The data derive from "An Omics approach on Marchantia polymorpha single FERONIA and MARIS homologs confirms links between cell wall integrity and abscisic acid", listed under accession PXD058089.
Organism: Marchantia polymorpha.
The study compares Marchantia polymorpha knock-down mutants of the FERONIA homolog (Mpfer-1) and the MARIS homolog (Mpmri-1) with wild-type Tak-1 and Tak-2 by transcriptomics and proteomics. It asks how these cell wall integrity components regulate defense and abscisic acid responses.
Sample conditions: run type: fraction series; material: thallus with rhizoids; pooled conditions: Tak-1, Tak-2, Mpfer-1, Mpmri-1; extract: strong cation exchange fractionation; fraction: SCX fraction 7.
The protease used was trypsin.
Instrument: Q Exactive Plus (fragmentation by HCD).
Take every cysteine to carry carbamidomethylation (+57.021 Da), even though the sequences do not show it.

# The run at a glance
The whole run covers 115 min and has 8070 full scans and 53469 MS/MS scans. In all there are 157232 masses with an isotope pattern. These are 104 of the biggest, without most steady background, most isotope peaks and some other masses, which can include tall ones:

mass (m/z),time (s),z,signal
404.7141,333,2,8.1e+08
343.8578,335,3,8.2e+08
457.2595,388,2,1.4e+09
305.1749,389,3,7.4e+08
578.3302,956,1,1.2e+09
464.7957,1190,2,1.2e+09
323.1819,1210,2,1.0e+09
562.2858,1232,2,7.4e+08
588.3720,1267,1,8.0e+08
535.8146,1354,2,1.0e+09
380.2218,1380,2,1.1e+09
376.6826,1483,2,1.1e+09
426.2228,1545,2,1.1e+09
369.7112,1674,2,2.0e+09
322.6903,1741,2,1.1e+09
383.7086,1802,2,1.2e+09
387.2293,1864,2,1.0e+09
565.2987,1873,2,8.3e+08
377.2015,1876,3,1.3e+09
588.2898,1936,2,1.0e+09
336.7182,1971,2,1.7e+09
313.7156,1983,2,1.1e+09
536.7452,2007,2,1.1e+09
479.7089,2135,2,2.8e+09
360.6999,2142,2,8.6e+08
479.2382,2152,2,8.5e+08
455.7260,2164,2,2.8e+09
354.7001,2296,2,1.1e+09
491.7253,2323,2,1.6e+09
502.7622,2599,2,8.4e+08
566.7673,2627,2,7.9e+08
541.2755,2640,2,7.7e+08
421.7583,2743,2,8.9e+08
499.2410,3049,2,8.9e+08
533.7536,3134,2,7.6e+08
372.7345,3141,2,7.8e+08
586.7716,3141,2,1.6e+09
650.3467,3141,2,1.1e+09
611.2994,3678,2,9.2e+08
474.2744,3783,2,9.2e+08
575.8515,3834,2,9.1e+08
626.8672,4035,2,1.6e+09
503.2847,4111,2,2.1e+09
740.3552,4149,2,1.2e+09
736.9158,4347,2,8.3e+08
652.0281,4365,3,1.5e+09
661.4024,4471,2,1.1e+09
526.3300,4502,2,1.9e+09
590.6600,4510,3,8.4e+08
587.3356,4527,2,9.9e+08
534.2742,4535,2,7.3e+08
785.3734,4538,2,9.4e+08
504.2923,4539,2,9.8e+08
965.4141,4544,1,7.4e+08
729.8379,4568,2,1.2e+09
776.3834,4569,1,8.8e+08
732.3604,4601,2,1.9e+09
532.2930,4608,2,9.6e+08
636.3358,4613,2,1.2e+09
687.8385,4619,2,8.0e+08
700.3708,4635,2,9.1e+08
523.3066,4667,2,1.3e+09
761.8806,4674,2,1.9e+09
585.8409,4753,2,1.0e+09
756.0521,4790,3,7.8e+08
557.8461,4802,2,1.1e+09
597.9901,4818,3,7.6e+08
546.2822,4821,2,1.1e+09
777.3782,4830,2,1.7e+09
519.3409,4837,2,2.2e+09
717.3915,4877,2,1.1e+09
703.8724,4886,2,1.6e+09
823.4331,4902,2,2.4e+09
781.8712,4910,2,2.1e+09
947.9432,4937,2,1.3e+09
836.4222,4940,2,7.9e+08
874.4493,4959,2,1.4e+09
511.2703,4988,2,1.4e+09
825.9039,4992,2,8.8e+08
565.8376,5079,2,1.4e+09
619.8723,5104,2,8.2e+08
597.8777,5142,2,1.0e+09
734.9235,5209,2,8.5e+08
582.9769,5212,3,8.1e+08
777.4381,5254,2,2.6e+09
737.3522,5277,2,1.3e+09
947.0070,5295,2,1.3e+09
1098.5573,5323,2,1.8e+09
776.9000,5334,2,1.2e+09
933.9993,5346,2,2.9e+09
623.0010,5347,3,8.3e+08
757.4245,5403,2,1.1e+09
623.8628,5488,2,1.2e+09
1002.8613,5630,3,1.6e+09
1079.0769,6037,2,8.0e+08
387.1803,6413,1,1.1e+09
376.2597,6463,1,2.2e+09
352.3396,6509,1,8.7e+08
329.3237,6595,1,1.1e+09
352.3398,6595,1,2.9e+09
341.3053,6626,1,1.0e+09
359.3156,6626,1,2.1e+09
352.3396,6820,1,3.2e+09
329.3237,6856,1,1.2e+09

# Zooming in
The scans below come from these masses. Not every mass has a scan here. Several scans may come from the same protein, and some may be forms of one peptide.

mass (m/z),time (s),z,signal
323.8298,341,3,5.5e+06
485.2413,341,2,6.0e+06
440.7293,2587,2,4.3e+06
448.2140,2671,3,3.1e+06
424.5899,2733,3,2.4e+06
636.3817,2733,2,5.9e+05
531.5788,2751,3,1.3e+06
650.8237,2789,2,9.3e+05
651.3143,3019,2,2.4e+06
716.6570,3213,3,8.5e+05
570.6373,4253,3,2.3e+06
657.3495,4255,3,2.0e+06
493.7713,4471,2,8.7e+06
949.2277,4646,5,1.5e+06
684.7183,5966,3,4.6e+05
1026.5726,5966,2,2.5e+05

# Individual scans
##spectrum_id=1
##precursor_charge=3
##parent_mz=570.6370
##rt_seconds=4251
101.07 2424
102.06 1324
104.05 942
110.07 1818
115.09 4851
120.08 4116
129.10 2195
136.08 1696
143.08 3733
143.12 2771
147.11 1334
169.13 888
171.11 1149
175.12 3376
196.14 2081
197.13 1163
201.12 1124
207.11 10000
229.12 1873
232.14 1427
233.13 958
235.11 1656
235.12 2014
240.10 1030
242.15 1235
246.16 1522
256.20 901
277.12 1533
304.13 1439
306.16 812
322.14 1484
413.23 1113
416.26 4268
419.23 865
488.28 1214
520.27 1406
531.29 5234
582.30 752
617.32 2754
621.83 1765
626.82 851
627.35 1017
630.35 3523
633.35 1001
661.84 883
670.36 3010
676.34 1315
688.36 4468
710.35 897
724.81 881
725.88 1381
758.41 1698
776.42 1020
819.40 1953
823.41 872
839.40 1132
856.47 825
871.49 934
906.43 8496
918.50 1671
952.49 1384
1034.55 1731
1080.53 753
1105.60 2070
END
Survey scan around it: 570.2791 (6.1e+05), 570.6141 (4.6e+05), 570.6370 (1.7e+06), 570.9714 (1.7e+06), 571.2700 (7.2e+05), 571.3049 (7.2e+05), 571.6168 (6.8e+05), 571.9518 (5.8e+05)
Labelled peaks: {"531.29": "y5", "115.09": "a2", "416.26": "y4", "143.08": "b2", "630.35": "y6", "175.12": "y1", "670.36": "y12^2", "101.07": "imm(Q)", "1105.60": "y10", "110.07": "imm(H)", "621.83": "y11^2", "1034.55": "y9", "758.41": "y7", "136.08": "imm(Y)", "232.14": "y2", "952.49": "b9", "725.88": "y13-H2O^2", "102.06": "imm(E)", "676.34": "b7", "242.15": "b3", "839.40": "b8", "871.49": "y8", "661.84": "y12-NH3^2", "306.16": "internal PHA", "1080.53": "b10"}
Ranked matches:
- AAVEPHAYLQVDALGR (99%)
Source protein: mRNA decay factor PAT1 domain-containing protein (AXG93_1860s1070, A0A176VEC5)
Another precursor seems to contribute: SFSMAELEAR, charge 2, m/z 570.77; its peaks: y2 246.16, b3 322.14, y4 488.28, y5 617.32, y6 688.36, y7 819.40, y8 906.43

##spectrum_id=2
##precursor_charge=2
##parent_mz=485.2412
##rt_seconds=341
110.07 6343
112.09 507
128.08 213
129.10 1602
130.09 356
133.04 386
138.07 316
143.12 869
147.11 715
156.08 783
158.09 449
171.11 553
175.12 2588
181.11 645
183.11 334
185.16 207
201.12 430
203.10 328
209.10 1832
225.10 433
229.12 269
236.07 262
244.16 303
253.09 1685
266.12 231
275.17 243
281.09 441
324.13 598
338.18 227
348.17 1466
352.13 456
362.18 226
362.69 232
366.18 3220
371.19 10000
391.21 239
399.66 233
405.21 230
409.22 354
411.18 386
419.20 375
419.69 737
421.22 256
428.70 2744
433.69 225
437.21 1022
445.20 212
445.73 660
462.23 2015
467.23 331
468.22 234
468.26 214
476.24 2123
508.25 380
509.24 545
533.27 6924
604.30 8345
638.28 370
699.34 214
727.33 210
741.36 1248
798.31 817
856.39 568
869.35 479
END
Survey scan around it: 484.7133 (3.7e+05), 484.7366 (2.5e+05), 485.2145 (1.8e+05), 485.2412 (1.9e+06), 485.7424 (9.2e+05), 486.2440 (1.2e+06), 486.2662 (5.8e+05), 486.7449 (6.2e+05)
Labelled peaks: {"371.19": "y7^2", "604.30": "y6", "533.27": "y5", "110.07": "imm(H)", "366.18": "b3", "428.70": "y8^2", "175.12": "y1", "476.24": "precursor-H2O^2", "462.23": "y4", "209.10": "internal HA", "253.09": "internal DH", "348.17": "b3-H2O", "741.36": "y7", "437.21": "b4", "419.69": "y8-H2O^2", "181.11": "internal HA-CO", "324.13": "internal DHA", "856.39": "y8", "112.09": "imm(R-NH3)", "158.09": "y1-NH3", "225.10": "internal DH-CO", "201.12": "a2", "508.25": "b5", "419.20": "b4-H2O", "409.22": "a4", "229.12": "b2", "405.21": "y3", "338.18": "a3", "362.18": "y7-H2O^2", "445.20": "y4-NH3"}
Ranked matches:
- LDHAAGTER (99%)
Source protein: tRNA pseudouridine(55) synthase (AXG93_3037s1060, A0A176WMS7)

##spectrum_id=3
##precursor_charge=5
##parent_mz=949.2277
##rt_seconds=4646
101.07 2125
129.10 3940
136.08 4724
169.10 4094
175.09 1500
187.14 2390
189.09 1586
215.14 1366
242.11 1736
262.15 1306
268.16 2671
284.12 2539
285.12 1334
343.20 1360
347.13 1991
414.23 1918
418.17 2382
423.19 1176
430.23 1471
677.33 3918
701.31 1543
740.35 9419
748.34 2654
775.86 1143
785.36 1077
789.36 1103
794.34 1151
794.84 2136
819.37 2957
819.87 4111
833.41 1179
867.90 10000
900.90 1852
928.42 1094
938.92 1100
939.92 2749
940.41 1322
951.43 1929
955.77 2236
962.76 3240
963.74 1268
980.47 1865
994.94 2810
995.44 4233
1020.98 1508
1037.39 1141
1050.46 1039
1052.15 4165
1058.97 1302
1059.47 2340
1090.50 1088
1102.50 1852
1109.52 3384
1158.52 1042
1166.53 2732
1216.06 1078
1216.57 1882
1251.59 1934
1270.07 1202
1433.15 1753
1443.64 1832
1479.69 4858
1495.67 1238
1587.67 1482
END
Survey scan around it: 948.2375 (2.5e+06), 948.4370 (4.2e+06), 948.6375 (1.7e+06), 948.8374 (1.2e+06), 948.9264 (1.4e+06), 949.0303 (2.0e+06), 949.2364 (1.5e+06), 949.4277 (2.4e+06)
Labelled peaks: -
Ranked matches: unidentified

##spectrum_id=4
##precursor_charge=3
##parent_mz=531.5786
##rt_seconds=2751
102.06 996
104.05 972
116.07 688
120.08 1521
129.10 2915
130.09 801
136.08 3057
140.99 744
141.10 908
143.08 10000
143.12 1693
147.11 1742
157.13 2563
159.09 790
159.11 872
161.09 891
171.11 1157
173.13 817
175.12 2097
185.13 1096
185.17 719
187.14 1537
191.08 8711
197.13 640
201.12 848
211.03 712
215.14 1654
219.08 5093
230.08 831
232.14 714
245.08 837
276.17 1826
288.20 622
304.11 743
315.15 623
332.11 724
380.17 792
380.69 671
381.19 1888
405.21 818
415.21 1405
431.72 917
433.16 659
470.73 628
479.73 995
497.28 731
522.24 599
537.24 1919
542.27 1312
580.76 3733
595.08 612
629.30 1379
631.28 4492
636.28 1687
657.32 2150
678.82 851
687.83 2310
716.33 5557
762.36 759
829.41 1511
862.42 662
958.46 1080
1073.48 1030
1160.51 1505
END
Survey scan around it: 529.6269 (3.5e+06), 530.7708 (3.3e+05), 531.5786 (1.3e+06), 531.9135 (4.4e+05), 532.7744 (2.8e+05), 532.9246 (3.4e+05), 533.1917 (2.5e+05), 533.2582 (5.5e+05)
Labelled peaks: {"191.08": "a2", "716.33": "y6", "219.08": "b2", "631.28": "y11^2", "580.76": "y10^2", "687.83": "y12^2", "175.12": "y1", "537.24": "y9^2", "276.17": "y2", "215.14": "internal LT", "187.14": "internal LT-CO", "829.41": "y7", "1160.51": "y10", "415.21": "y7^2", "629.30": "y5", "542.27": "y4", "958.46": "y8", "1073.48": "y9", "102.06": "imm(E)", "479.73": "y8^2", "104.05": "imm(M)", "678.82": "y12-H2O^2", "201.12": "internal LS", "245.08": "internal DE", "405.21": "y3", "173.13": "internal LS-CO", "304.11": "internal TSD", "433.16": "internal TSDE", "197.13": "internal LT-H2O", "470.73": "y8-H2O^2", "315.15": "y5^2"}
Ranked matches:
- SMLTSDELSSHETR (99%)
Source protein: Cyclic nucleotide-binding domain-containing protein (Mp_1g00840, A0AAF6AK29)

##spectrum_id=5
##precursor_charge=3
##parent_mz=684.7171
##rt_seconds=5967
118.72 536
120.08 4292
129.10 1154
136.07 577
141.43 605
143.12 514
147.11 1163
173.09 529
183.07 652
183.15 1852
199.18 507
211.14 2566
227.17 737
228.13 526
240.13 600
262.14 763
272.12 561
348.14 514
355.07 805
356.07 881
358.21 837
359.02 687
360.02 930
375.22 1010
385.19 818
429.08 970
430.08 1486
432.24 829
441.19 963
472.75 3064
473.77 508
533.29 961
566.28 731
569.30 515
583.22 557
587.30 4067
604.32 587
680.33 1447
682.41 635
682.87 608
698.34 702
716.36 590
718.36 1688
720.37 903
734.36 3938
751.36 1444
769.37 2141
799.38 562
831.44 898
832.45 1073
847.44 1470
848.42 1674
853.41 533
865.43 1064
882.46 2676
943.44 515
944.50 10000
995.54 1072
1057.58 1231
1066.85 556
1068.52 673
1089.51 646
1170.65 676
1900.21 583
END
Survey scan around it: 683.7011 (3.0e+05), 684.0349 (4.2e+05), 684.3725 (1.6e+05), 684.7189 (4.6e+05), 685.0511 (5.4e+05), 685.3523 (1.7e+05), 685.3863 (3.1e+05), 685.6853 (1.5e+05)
Labelled peaks: {"944.50": "y8", "120.08": "imm(F)", "587.30": "y5", "734.36": "y6", "472.75": "y8^2", "882.46": "b9", "211.14": "internal LP", "769.37": "b8", "183.15": "internal LP-CO", "847.44": "y7", "680.33": "b7-H2O", "751.36": "b8-H2O", "1057.58": "y9", "147.11": "y1", "129.10": "y1-H2O", "995.54": "b10", "865.43": "b9-NH3", "375.22": "y3", "441.19": "internal PDLD", "358.21": "internal PLF", "262.14": "y2", "227.17": "internal LL", "698.34": "b7", "1170.65": "y10", "183.07": "b2-H2O", "716.36": "y6-H2O", "272.12": "b3", "173.09": "a2", "228.13": "internal NL", "199.18": "internal LL-CO"}
Ranked matches:
- EAAAQNLALLLPLFPDLDK (99%)
Source protein: Cyclic nucleotide-binding domain-containing protein (Mp_1g00840, A0AAF6AK29)

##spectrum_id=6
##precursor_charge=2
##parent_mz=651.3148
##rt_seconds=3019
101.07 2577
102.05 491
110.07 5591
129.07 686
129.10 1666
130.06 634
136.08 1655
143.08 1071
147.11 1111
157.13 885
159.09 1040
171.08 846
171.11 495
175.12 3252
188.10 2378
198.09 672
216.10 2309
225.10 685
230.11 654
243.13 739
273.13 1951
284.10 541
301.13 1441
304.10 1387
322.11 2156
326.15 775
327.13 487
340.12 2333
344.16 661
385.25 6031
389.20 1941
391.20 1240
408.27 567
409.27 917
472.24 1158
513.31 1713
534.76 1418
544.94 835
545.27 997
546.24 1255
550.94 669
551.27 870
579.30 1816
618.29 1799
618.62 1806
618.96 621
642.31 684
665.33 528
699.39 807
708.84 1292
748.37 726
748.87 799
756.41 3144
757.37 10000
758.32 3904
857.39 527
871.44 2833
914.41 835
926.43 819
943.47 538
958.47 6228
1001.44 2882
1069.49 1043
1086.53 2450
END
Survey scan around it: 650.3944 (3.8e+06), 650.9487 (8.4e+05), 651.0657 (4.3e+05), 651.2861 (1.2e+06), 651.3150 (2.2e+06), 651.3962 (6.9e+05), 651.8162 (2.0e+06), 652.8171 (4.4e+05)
Labelled peaks: {"958.47": "y8", "385.25": "y3", "175.12": "y1", "756.41": "y6", "871.44": "y7", "101.07": "imm(Q)", "1086.53": "y9", "188.10": "a2", "216.10": "b2", "513.31": "y4", "534.76": "y9-H2O^2", "159.09": "imm(W)", "699.39": "y5", "326.15": "b3-H2O", "642.31": "precursor-H2O^2", "198.09": "b2-H2O", "344.16": "b3", "327.13": "b3-NH3"}
Ranked matches:
- NTQSN[+0.9840]GWQPLR (99%)
Source protein: mRNA decay factor PAT1 domain-containing protein (AXG93_1860s1070, A0A176VEC5)

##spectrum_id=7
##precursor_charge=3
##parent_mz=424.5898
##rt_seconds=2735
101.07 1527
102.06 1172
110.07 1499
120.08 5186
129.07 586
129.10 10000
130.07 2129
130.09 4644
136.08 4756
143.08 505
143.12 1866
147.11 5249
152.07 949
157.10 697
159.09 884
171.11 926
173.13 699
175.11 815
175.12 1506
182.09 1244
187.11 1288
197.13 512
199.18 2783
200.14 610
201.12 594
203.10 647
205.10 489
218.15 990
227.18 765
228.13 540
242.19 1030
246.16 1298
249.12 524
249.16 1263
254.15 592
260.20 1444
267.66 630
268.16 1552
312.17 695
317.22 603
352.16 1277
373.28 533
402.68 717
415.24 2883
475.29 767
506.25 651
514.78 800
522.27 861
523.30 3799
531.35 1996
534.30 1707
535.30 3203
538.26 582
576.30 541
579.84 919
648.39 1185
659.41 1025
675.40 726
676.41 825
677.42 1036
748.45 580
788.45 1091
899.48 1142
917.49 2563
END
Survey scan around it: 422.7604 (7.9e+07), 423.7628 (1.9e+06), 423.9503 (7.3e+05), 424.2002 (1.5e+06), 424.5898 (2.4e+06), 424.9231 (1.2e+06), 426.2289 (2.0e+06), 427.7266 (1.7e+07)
Labelled peaks: {"129.10": "y1-H2O", "147.11": "y1", "130.09": "y1-NH3", "523.30": "y10^2", "199.18": "a2", "917.49": "y9", "531.35": "y5", "260.20": "y2", "102.06": "imm(E)", "899.48": "b9", "788.45": "y8", "242.19": "y2-H2O", "659.41": "y7", "579.84": "y11^2", "514.78": "y10-NH3^2", "227.18": "b2", "373.28": "y3"}
Ranked matches:
- IIKEEGAGTLLK (99%)
Source protein: S-adenosylmethionine transporter (AXG93_424s1010, A0A176WBD7)

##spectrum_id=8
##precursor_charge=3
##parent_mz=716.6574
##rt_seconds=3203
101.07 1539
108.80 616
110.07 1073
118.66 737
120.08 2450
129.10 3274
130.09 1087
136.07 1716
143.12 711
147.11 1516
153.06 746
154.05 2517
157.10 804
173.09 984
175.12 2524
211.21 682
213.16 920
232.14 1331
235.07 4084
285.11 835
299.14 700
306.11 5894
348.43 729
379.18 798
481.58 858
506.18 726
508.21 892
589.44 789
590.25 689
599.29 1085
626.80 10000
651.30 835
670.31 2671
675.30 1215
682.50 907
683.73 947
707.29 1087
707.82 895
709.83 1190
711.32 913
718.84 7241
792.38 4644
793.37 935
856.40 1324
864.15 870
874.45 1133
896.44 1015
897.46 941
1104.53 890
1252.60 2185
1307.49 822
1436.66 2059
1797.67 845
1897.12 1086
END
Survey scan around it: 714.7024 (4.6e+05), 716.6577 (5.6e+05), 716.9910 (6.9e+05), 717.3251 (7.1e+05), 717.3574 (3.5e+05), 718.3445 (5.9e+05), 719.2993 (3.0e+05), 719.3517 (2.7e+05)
Labelled peaks: {"626.80": "y13^2", "718.84": "y15^2", "306.11": "b3", "792.38": "y16^2", "235.07": "b2", "670.31": "y14^2", "175.12": "y1", "120.08": "imm(F)", "1252.60": "y13", "1436.66": "y15", "856.40": "y18^2", "709.83": "y15-H2O^2", "110.07": "imm(H)", "173.09": "internal TA"}
Ranked matches:
- SM[+15.9949]AMGAFPSPGSDGHANTAAVR (90%)
Source protein: mRNA decay factor PAT1 domain-containing protein (AXG93_1860s1070, A0A176VEC5)

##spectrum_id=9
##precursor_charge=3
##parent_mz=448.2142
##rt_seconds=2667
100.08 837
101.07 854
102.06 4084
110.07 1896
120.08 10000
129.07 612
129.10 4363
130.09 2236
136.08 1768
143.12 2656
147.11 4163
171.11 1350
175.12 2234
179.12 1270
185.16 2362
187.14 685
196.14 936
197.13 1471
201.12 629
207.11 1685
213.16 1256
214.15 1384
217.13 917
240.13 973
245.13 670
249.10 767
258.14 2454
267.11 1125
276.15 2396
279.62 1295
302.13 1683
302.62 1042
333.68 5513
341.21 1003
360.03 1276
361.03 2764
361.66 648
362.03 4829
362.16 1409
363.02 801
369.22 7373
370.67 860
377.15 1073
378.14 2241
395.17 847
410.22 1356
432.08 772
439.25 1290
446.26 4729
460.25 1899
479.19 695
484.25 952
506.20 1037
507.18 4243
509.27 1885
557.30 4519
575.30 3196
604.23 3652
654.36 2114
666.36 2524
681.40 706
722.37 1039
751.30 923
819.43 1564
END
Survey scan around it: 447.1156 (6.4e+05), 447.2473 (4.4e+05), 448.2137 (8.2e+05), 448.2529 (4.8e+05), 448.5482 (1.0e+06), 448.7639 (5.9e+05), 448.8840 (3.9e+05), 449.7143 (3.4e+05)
Labelled peaks: {"120.08": "imm(F)", "446.26": "y4", "129.10": "y1-H2O", "507.18": "b4-NH3", "147.11": "y1", "102.06": "imm(E)", "604.23": "b5-NH3", "575.30": "y5", "143.12": "internal GL-CO", "258.14": "y2-H2O", "276.15": "y2", "378.14": "b3-NH3", "130.09": "y1-NH3", "110.07": "imm(H)", "302.13": "b5-H2O^2", "819.43": "y7", "410.22": "y7^2", "171.11": "internal GL", "267.11": "internal EH", "377.15": "b3-H2O", "302.62": "b5-NH3^2", "722.37": "y6", "506.20": "b4-H2O", "751.30": "b6-NH3", "217.13": "internal PF-CO", "101.07": "a1", "395.17": "b3", "249.10": "internal EH-H2O", "245.13": "internal PF"}
Ranked matches:
- QEHEPFEGLEK (99%)
Source protein: tRNA pseudouridine(55) synthase (AXG93_3037s1060, A0A176WMS7)

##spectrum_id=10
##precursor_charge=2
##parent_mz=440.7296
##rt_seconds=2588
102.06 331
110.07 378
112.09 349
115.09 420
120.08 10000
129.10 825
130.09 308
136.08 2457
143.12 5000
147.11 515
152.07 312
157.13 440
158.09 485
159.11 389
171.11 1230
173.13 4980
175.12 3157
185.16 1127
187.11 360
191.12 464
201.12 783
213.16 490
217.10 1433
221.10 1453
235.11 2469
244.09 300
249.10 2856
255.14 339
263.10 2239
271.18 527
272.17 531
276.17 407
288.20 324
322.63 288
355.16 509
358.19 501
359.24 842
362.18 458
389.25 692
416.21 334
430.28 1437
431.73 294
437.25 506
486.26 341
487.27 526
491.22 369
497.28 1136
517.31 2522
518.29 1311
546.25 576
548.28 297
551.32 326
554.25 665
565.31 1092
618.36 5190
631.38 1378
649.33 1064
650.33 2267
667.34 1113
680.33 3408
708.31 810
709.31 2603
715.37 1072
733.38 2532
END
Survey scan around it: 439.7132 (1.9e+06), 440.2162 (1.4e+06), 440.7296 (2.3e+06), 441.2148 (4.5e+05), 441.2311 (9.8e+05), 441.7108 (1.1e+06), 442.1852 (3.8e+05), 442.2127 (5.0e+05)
Labelled peaks: {"120.08": "imm(F)", "618.36": "y6", "175.12": "y1", "733.38": "y7", "517.31": "y5", "235.11": "a2", "263.10": "b2", "430.28": "y4", "715.37": "y7-H2O", "359.24": "y3", "271.18": "y2-NH3", "358.19": "y7-H2O^2", "158.09": "y1-NH3", "112.09": "imm(R-NH3)", "288.20": "y2", "431.73": "precursor-H2O^2"}
Ranked matches:
- FDTSAALR (99%)
Source protein: tRNA pseudouridine(55) synthase (AXG93_3037s1060, A0A176WMS7)

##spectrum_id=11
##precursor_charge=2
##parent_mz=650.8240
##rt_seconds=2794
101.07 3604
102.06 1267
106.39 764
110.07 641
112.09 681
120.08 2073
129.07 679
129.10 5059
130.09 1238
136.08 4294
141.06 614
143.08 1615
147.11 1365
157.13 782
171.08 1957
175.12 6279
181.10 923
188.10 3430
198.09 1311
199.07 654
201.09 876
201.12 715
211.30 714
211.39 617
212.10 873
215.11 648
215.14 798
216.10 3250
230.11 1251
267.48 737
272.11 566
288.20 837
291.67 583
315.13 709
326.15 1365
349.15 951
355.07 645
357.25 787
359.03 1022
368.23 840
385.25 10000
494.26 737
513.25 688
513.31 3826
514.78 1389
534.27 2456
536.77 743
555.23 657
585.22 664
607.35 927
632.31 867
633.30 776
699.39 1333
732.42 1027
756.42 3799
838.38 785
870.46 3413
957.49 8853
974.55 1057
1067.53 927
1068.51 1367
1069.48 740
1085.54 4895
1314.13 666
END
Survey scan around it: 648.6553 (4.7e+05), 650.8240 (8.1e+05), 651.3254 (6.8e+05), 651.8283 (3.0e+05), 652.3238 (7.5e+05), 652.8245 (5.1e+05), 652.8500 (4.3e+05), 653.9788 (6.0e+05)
Against scan 6, this peptide measures about 0.98 Da lighter. Recurring here: scan 6's b2, y1, y3, y4, y5 and y6. Shifted by that mass: that scan's y7 to 870.46, y8 to 957.49, y9 to 1085.54.
Labelled peaks: {"385.25": "y3", "957.49": "y8", "175.12": "y1", "1085.54": "y9", "513.31": "y4", "756.42": "y6", "101.07": "imm(Q)", "188.10": "a2", "870.46": "y7", "216.10": "b2", "534.27": "y9-H2O^2", "1068.51": "y9-NH3", "326.15": "b3-H2O", "699.39": "y5", "198.09": "b2-H2O", "230.11": "internal TQ", "1067.53": "y9-H2O", "212.10": "internal TQ-H2O", "368.23": "y3-NH3", "288.20": "y2", "112.09": "imm(R-NH3)", "585.22": "b6-NH3", "199.07": "b2-NH3"}
Ranked matches:
- NTQSNGWQPLR (99%)
Source protein: mRNA decay factor PAT1 domain-containing protein (AXG93_1860s1070, A0A176VEC5)

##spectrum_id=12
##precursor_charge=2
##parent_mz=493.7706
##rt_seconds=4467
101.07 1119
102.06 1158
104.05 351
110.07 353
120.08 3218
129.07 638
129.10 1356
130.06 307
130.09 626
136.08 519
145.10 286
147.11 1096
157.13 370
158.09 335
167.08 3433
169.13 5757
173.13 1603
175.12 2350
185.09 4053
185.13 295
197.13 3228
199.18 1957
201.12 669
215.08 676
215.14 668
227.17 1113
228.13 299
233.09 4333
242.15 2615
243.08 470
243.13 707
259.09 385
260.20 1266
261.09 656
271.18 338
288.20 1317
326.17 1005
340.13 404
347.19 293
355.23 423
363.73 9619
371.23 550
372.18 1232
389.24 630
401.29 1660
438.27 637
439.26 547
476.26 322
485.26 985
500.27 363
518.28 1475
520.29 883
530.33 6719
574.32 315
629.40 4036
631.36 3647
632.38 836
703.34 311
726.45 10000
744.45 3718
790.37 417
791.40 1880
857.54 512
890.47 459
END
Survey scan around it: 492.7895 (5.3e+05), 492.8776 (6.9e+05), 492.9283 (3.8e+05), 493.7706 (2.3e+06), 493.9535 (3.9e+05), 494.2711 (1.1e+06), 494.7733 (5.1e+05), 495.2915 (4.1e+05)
Labelled peaks: {"726.45": "y6", "363.73": "y6^2", "530.33": "y4", "169.13": "internal PV-CO", "233.09": "a2", "629.40": "y5", "197.13": "internal PV", "175.12": "y1", "199.18": "internal LL-CO", "401.29": "y3", "288.20": "y2", "102.06": "a1", "227.17": "internal LL", "326.17": "internal PVE", "485.26": "precursor-NH3^2", "243.13": "internal EL", "215.14": "internal EL-CO", "261.09": "b2", "439.26": "internal PVEL", "243.08": "b2-H2O", "340.13": "b3-H2O", "104.05": "imm(M)", "271.18": "y2-NH3", "158.09": "y1-NH3"}
Ranked matches:
- EMPVELLR (99%)
Source protein: mRNA decay factor PAT1 domain-containing protein (AXG93_1860s1070, A0A176VEC5)
Another precursor seems to contribute: GAILIEELK, charge 2, m/z 493.30; its peaks: b2 129.07, y1 147.11, b3 242.15, y2 260.20, b4 355.23, y3 389.24, y4 518.28, y5 631.36, y6 744.45, y7 857.54

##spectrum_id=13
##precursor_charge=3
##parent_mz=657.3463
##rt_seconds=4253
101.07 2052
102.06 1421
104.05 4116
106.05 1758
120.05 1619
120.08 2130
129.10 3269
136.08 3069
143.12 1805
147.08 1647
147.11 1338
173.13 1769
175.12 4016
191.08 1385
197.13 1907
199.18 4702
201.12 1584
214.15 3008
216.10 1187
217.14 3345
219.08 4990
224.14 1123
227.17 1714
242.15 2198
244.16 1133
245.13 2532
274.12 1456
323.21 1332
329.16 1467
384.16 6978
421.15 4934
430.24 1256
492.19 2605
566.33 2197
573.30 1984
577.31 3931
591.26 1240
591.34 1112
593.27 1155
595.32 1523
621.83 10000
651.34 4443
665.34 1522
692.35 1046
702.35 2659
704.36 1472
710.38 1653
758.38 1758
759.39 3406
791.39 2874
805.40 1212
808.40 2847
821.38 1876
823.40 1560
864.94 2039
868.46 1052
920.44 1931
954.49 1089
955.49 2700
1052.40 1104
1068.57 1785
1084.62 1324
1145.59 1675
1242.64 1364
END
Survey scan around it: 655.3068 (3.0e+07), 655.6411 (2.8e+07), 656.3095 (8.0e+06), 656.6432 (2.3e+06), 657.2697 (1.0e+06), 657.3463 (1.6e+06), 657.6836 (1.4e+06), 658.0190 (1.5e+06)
Labelled peaks: {"621.83": "y11^2", "651.34": "precursor-H2O^3", "175.12": "y1", "577.31": "y5", "214.15": "a2", "808.40": "y15^2", "242.15": "b2", "566.33": "b11-H2O^2", "120.08": "imm(F)", "101.07": "a1", "864.94": "y16^2", "573.30": "y10^2", "920.44": "y8", "821.38": "y7", "1145.59": "y10", "710.38": "b7-H2O", "665.34": "y12^2", "102.06": "imm(E)", "1242.64": "y11", "323.21": "internal PPK", "430.24": "y4", "224.14": "b2-H2O", "692.35": "y13-NH3^2"}
Ranked matches:
- QLLSQASPPKVEDFPSAR (90%)
Source protein: S-adenosylmethionine transporter (AXG93_424s1010, A0A176WBD7)

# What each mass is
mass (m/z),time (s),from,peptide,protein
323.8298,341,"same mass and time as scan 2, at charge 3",LDHAAGTER,tRNA pseudouridine(55) synthase (A0A176WMS7)
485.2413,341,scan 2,LDHAAGTER,tRNA pseudouridine(55) synthase (A0A176WMS7)
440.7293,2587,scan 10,FDTSAALR,tRNA pseudouridine(55) synthase (A0A176WMS7)
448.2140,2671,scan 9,QEHEPFEGLEK,tRNA pseudouridine(55) synthase (A0A176WMS7)
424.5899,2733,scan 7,IIKEEGAGTLLK,S-adenosylmethionine transporter (A0A176WBD7)
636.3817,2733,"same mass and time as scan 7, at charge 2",IIKEEGAGTLLK,S-adenosylmethionine transporter (A0A176WBD7)
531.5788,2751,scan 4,SMLTSDELSSHETR,Cyclic nucleotide-binding domain-containing protein (A0AAF6AK29)
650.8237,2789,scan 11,NTQSNGWQPLR,mRNA decay factor PAT1 domain-containing protein (A0A176VEC5)
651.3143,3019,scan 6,NTQSN[+0.9840]GWQPLR,mRNA decay factor PAT1 domain-containing protein (A0A176VEC5)
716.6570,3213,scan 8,SM[+15.9949]AMGAFPSPGSDGHANTAAVR,mRNA decay factor PAT1 domain-containing protein (A0A176VEC5)
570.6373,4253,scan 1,AAVEPHAYLQVDALGR,mRNA decay factor PAT1 domain-containing protein (A0A176VEC5)
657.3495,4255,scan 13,QLLSQASPPKVEDFPSAR,S-adenosylmethionine transporter (A0A176WBD7)
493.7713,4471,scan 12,EMPVELLR,mRNA decay factor PAT1 domain-containing protein (A0A176VEC5)
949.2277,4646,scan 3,not assigned,-
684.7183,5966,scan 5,EAAAQNLALLLPLFPDLDK,Cyclic nucleotide-binding domain-containing protein (A0AAF6AK29)
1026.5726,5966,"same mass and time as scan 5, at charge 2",EAAAQNLALLLPLFPDLDK,Cyclic nucleotide-binding domain-containing protein (A0AAF6AK29)

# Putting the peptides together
- Scans 1, 6, 8, 11 and 12: 4 peptides of mRNA decay factor PAT1 domain-containing protein (AXG93_1860s1070, A0A176VEC5). These scans cover residues 579-589, 653-668, 976-983 and 1004-1025 of its 1026 residues.
- Scans 2, 9 and 10: 3 peptides of tRNA pseudouridine(55) synthase (AXG93_3037s1060, A0A176WMS7). These scans cover residues 94-113 and 196-203 of its 619 residues.
- Scans 4 and 5: 2 peptides of Cyclic nucleotide-binding domain-containing protein (Mp_1g00840, A0AAF6AK29). These scans cover residues 363-376 and 528-546 of its 1106 residues.
- Scans 7 and 13: 2 peptides of S-adenosylmethionine transporter (AXG93_424s1010, A0A176WBD7). These scans cover residues 302-313 and 338-355 of its 357 residues.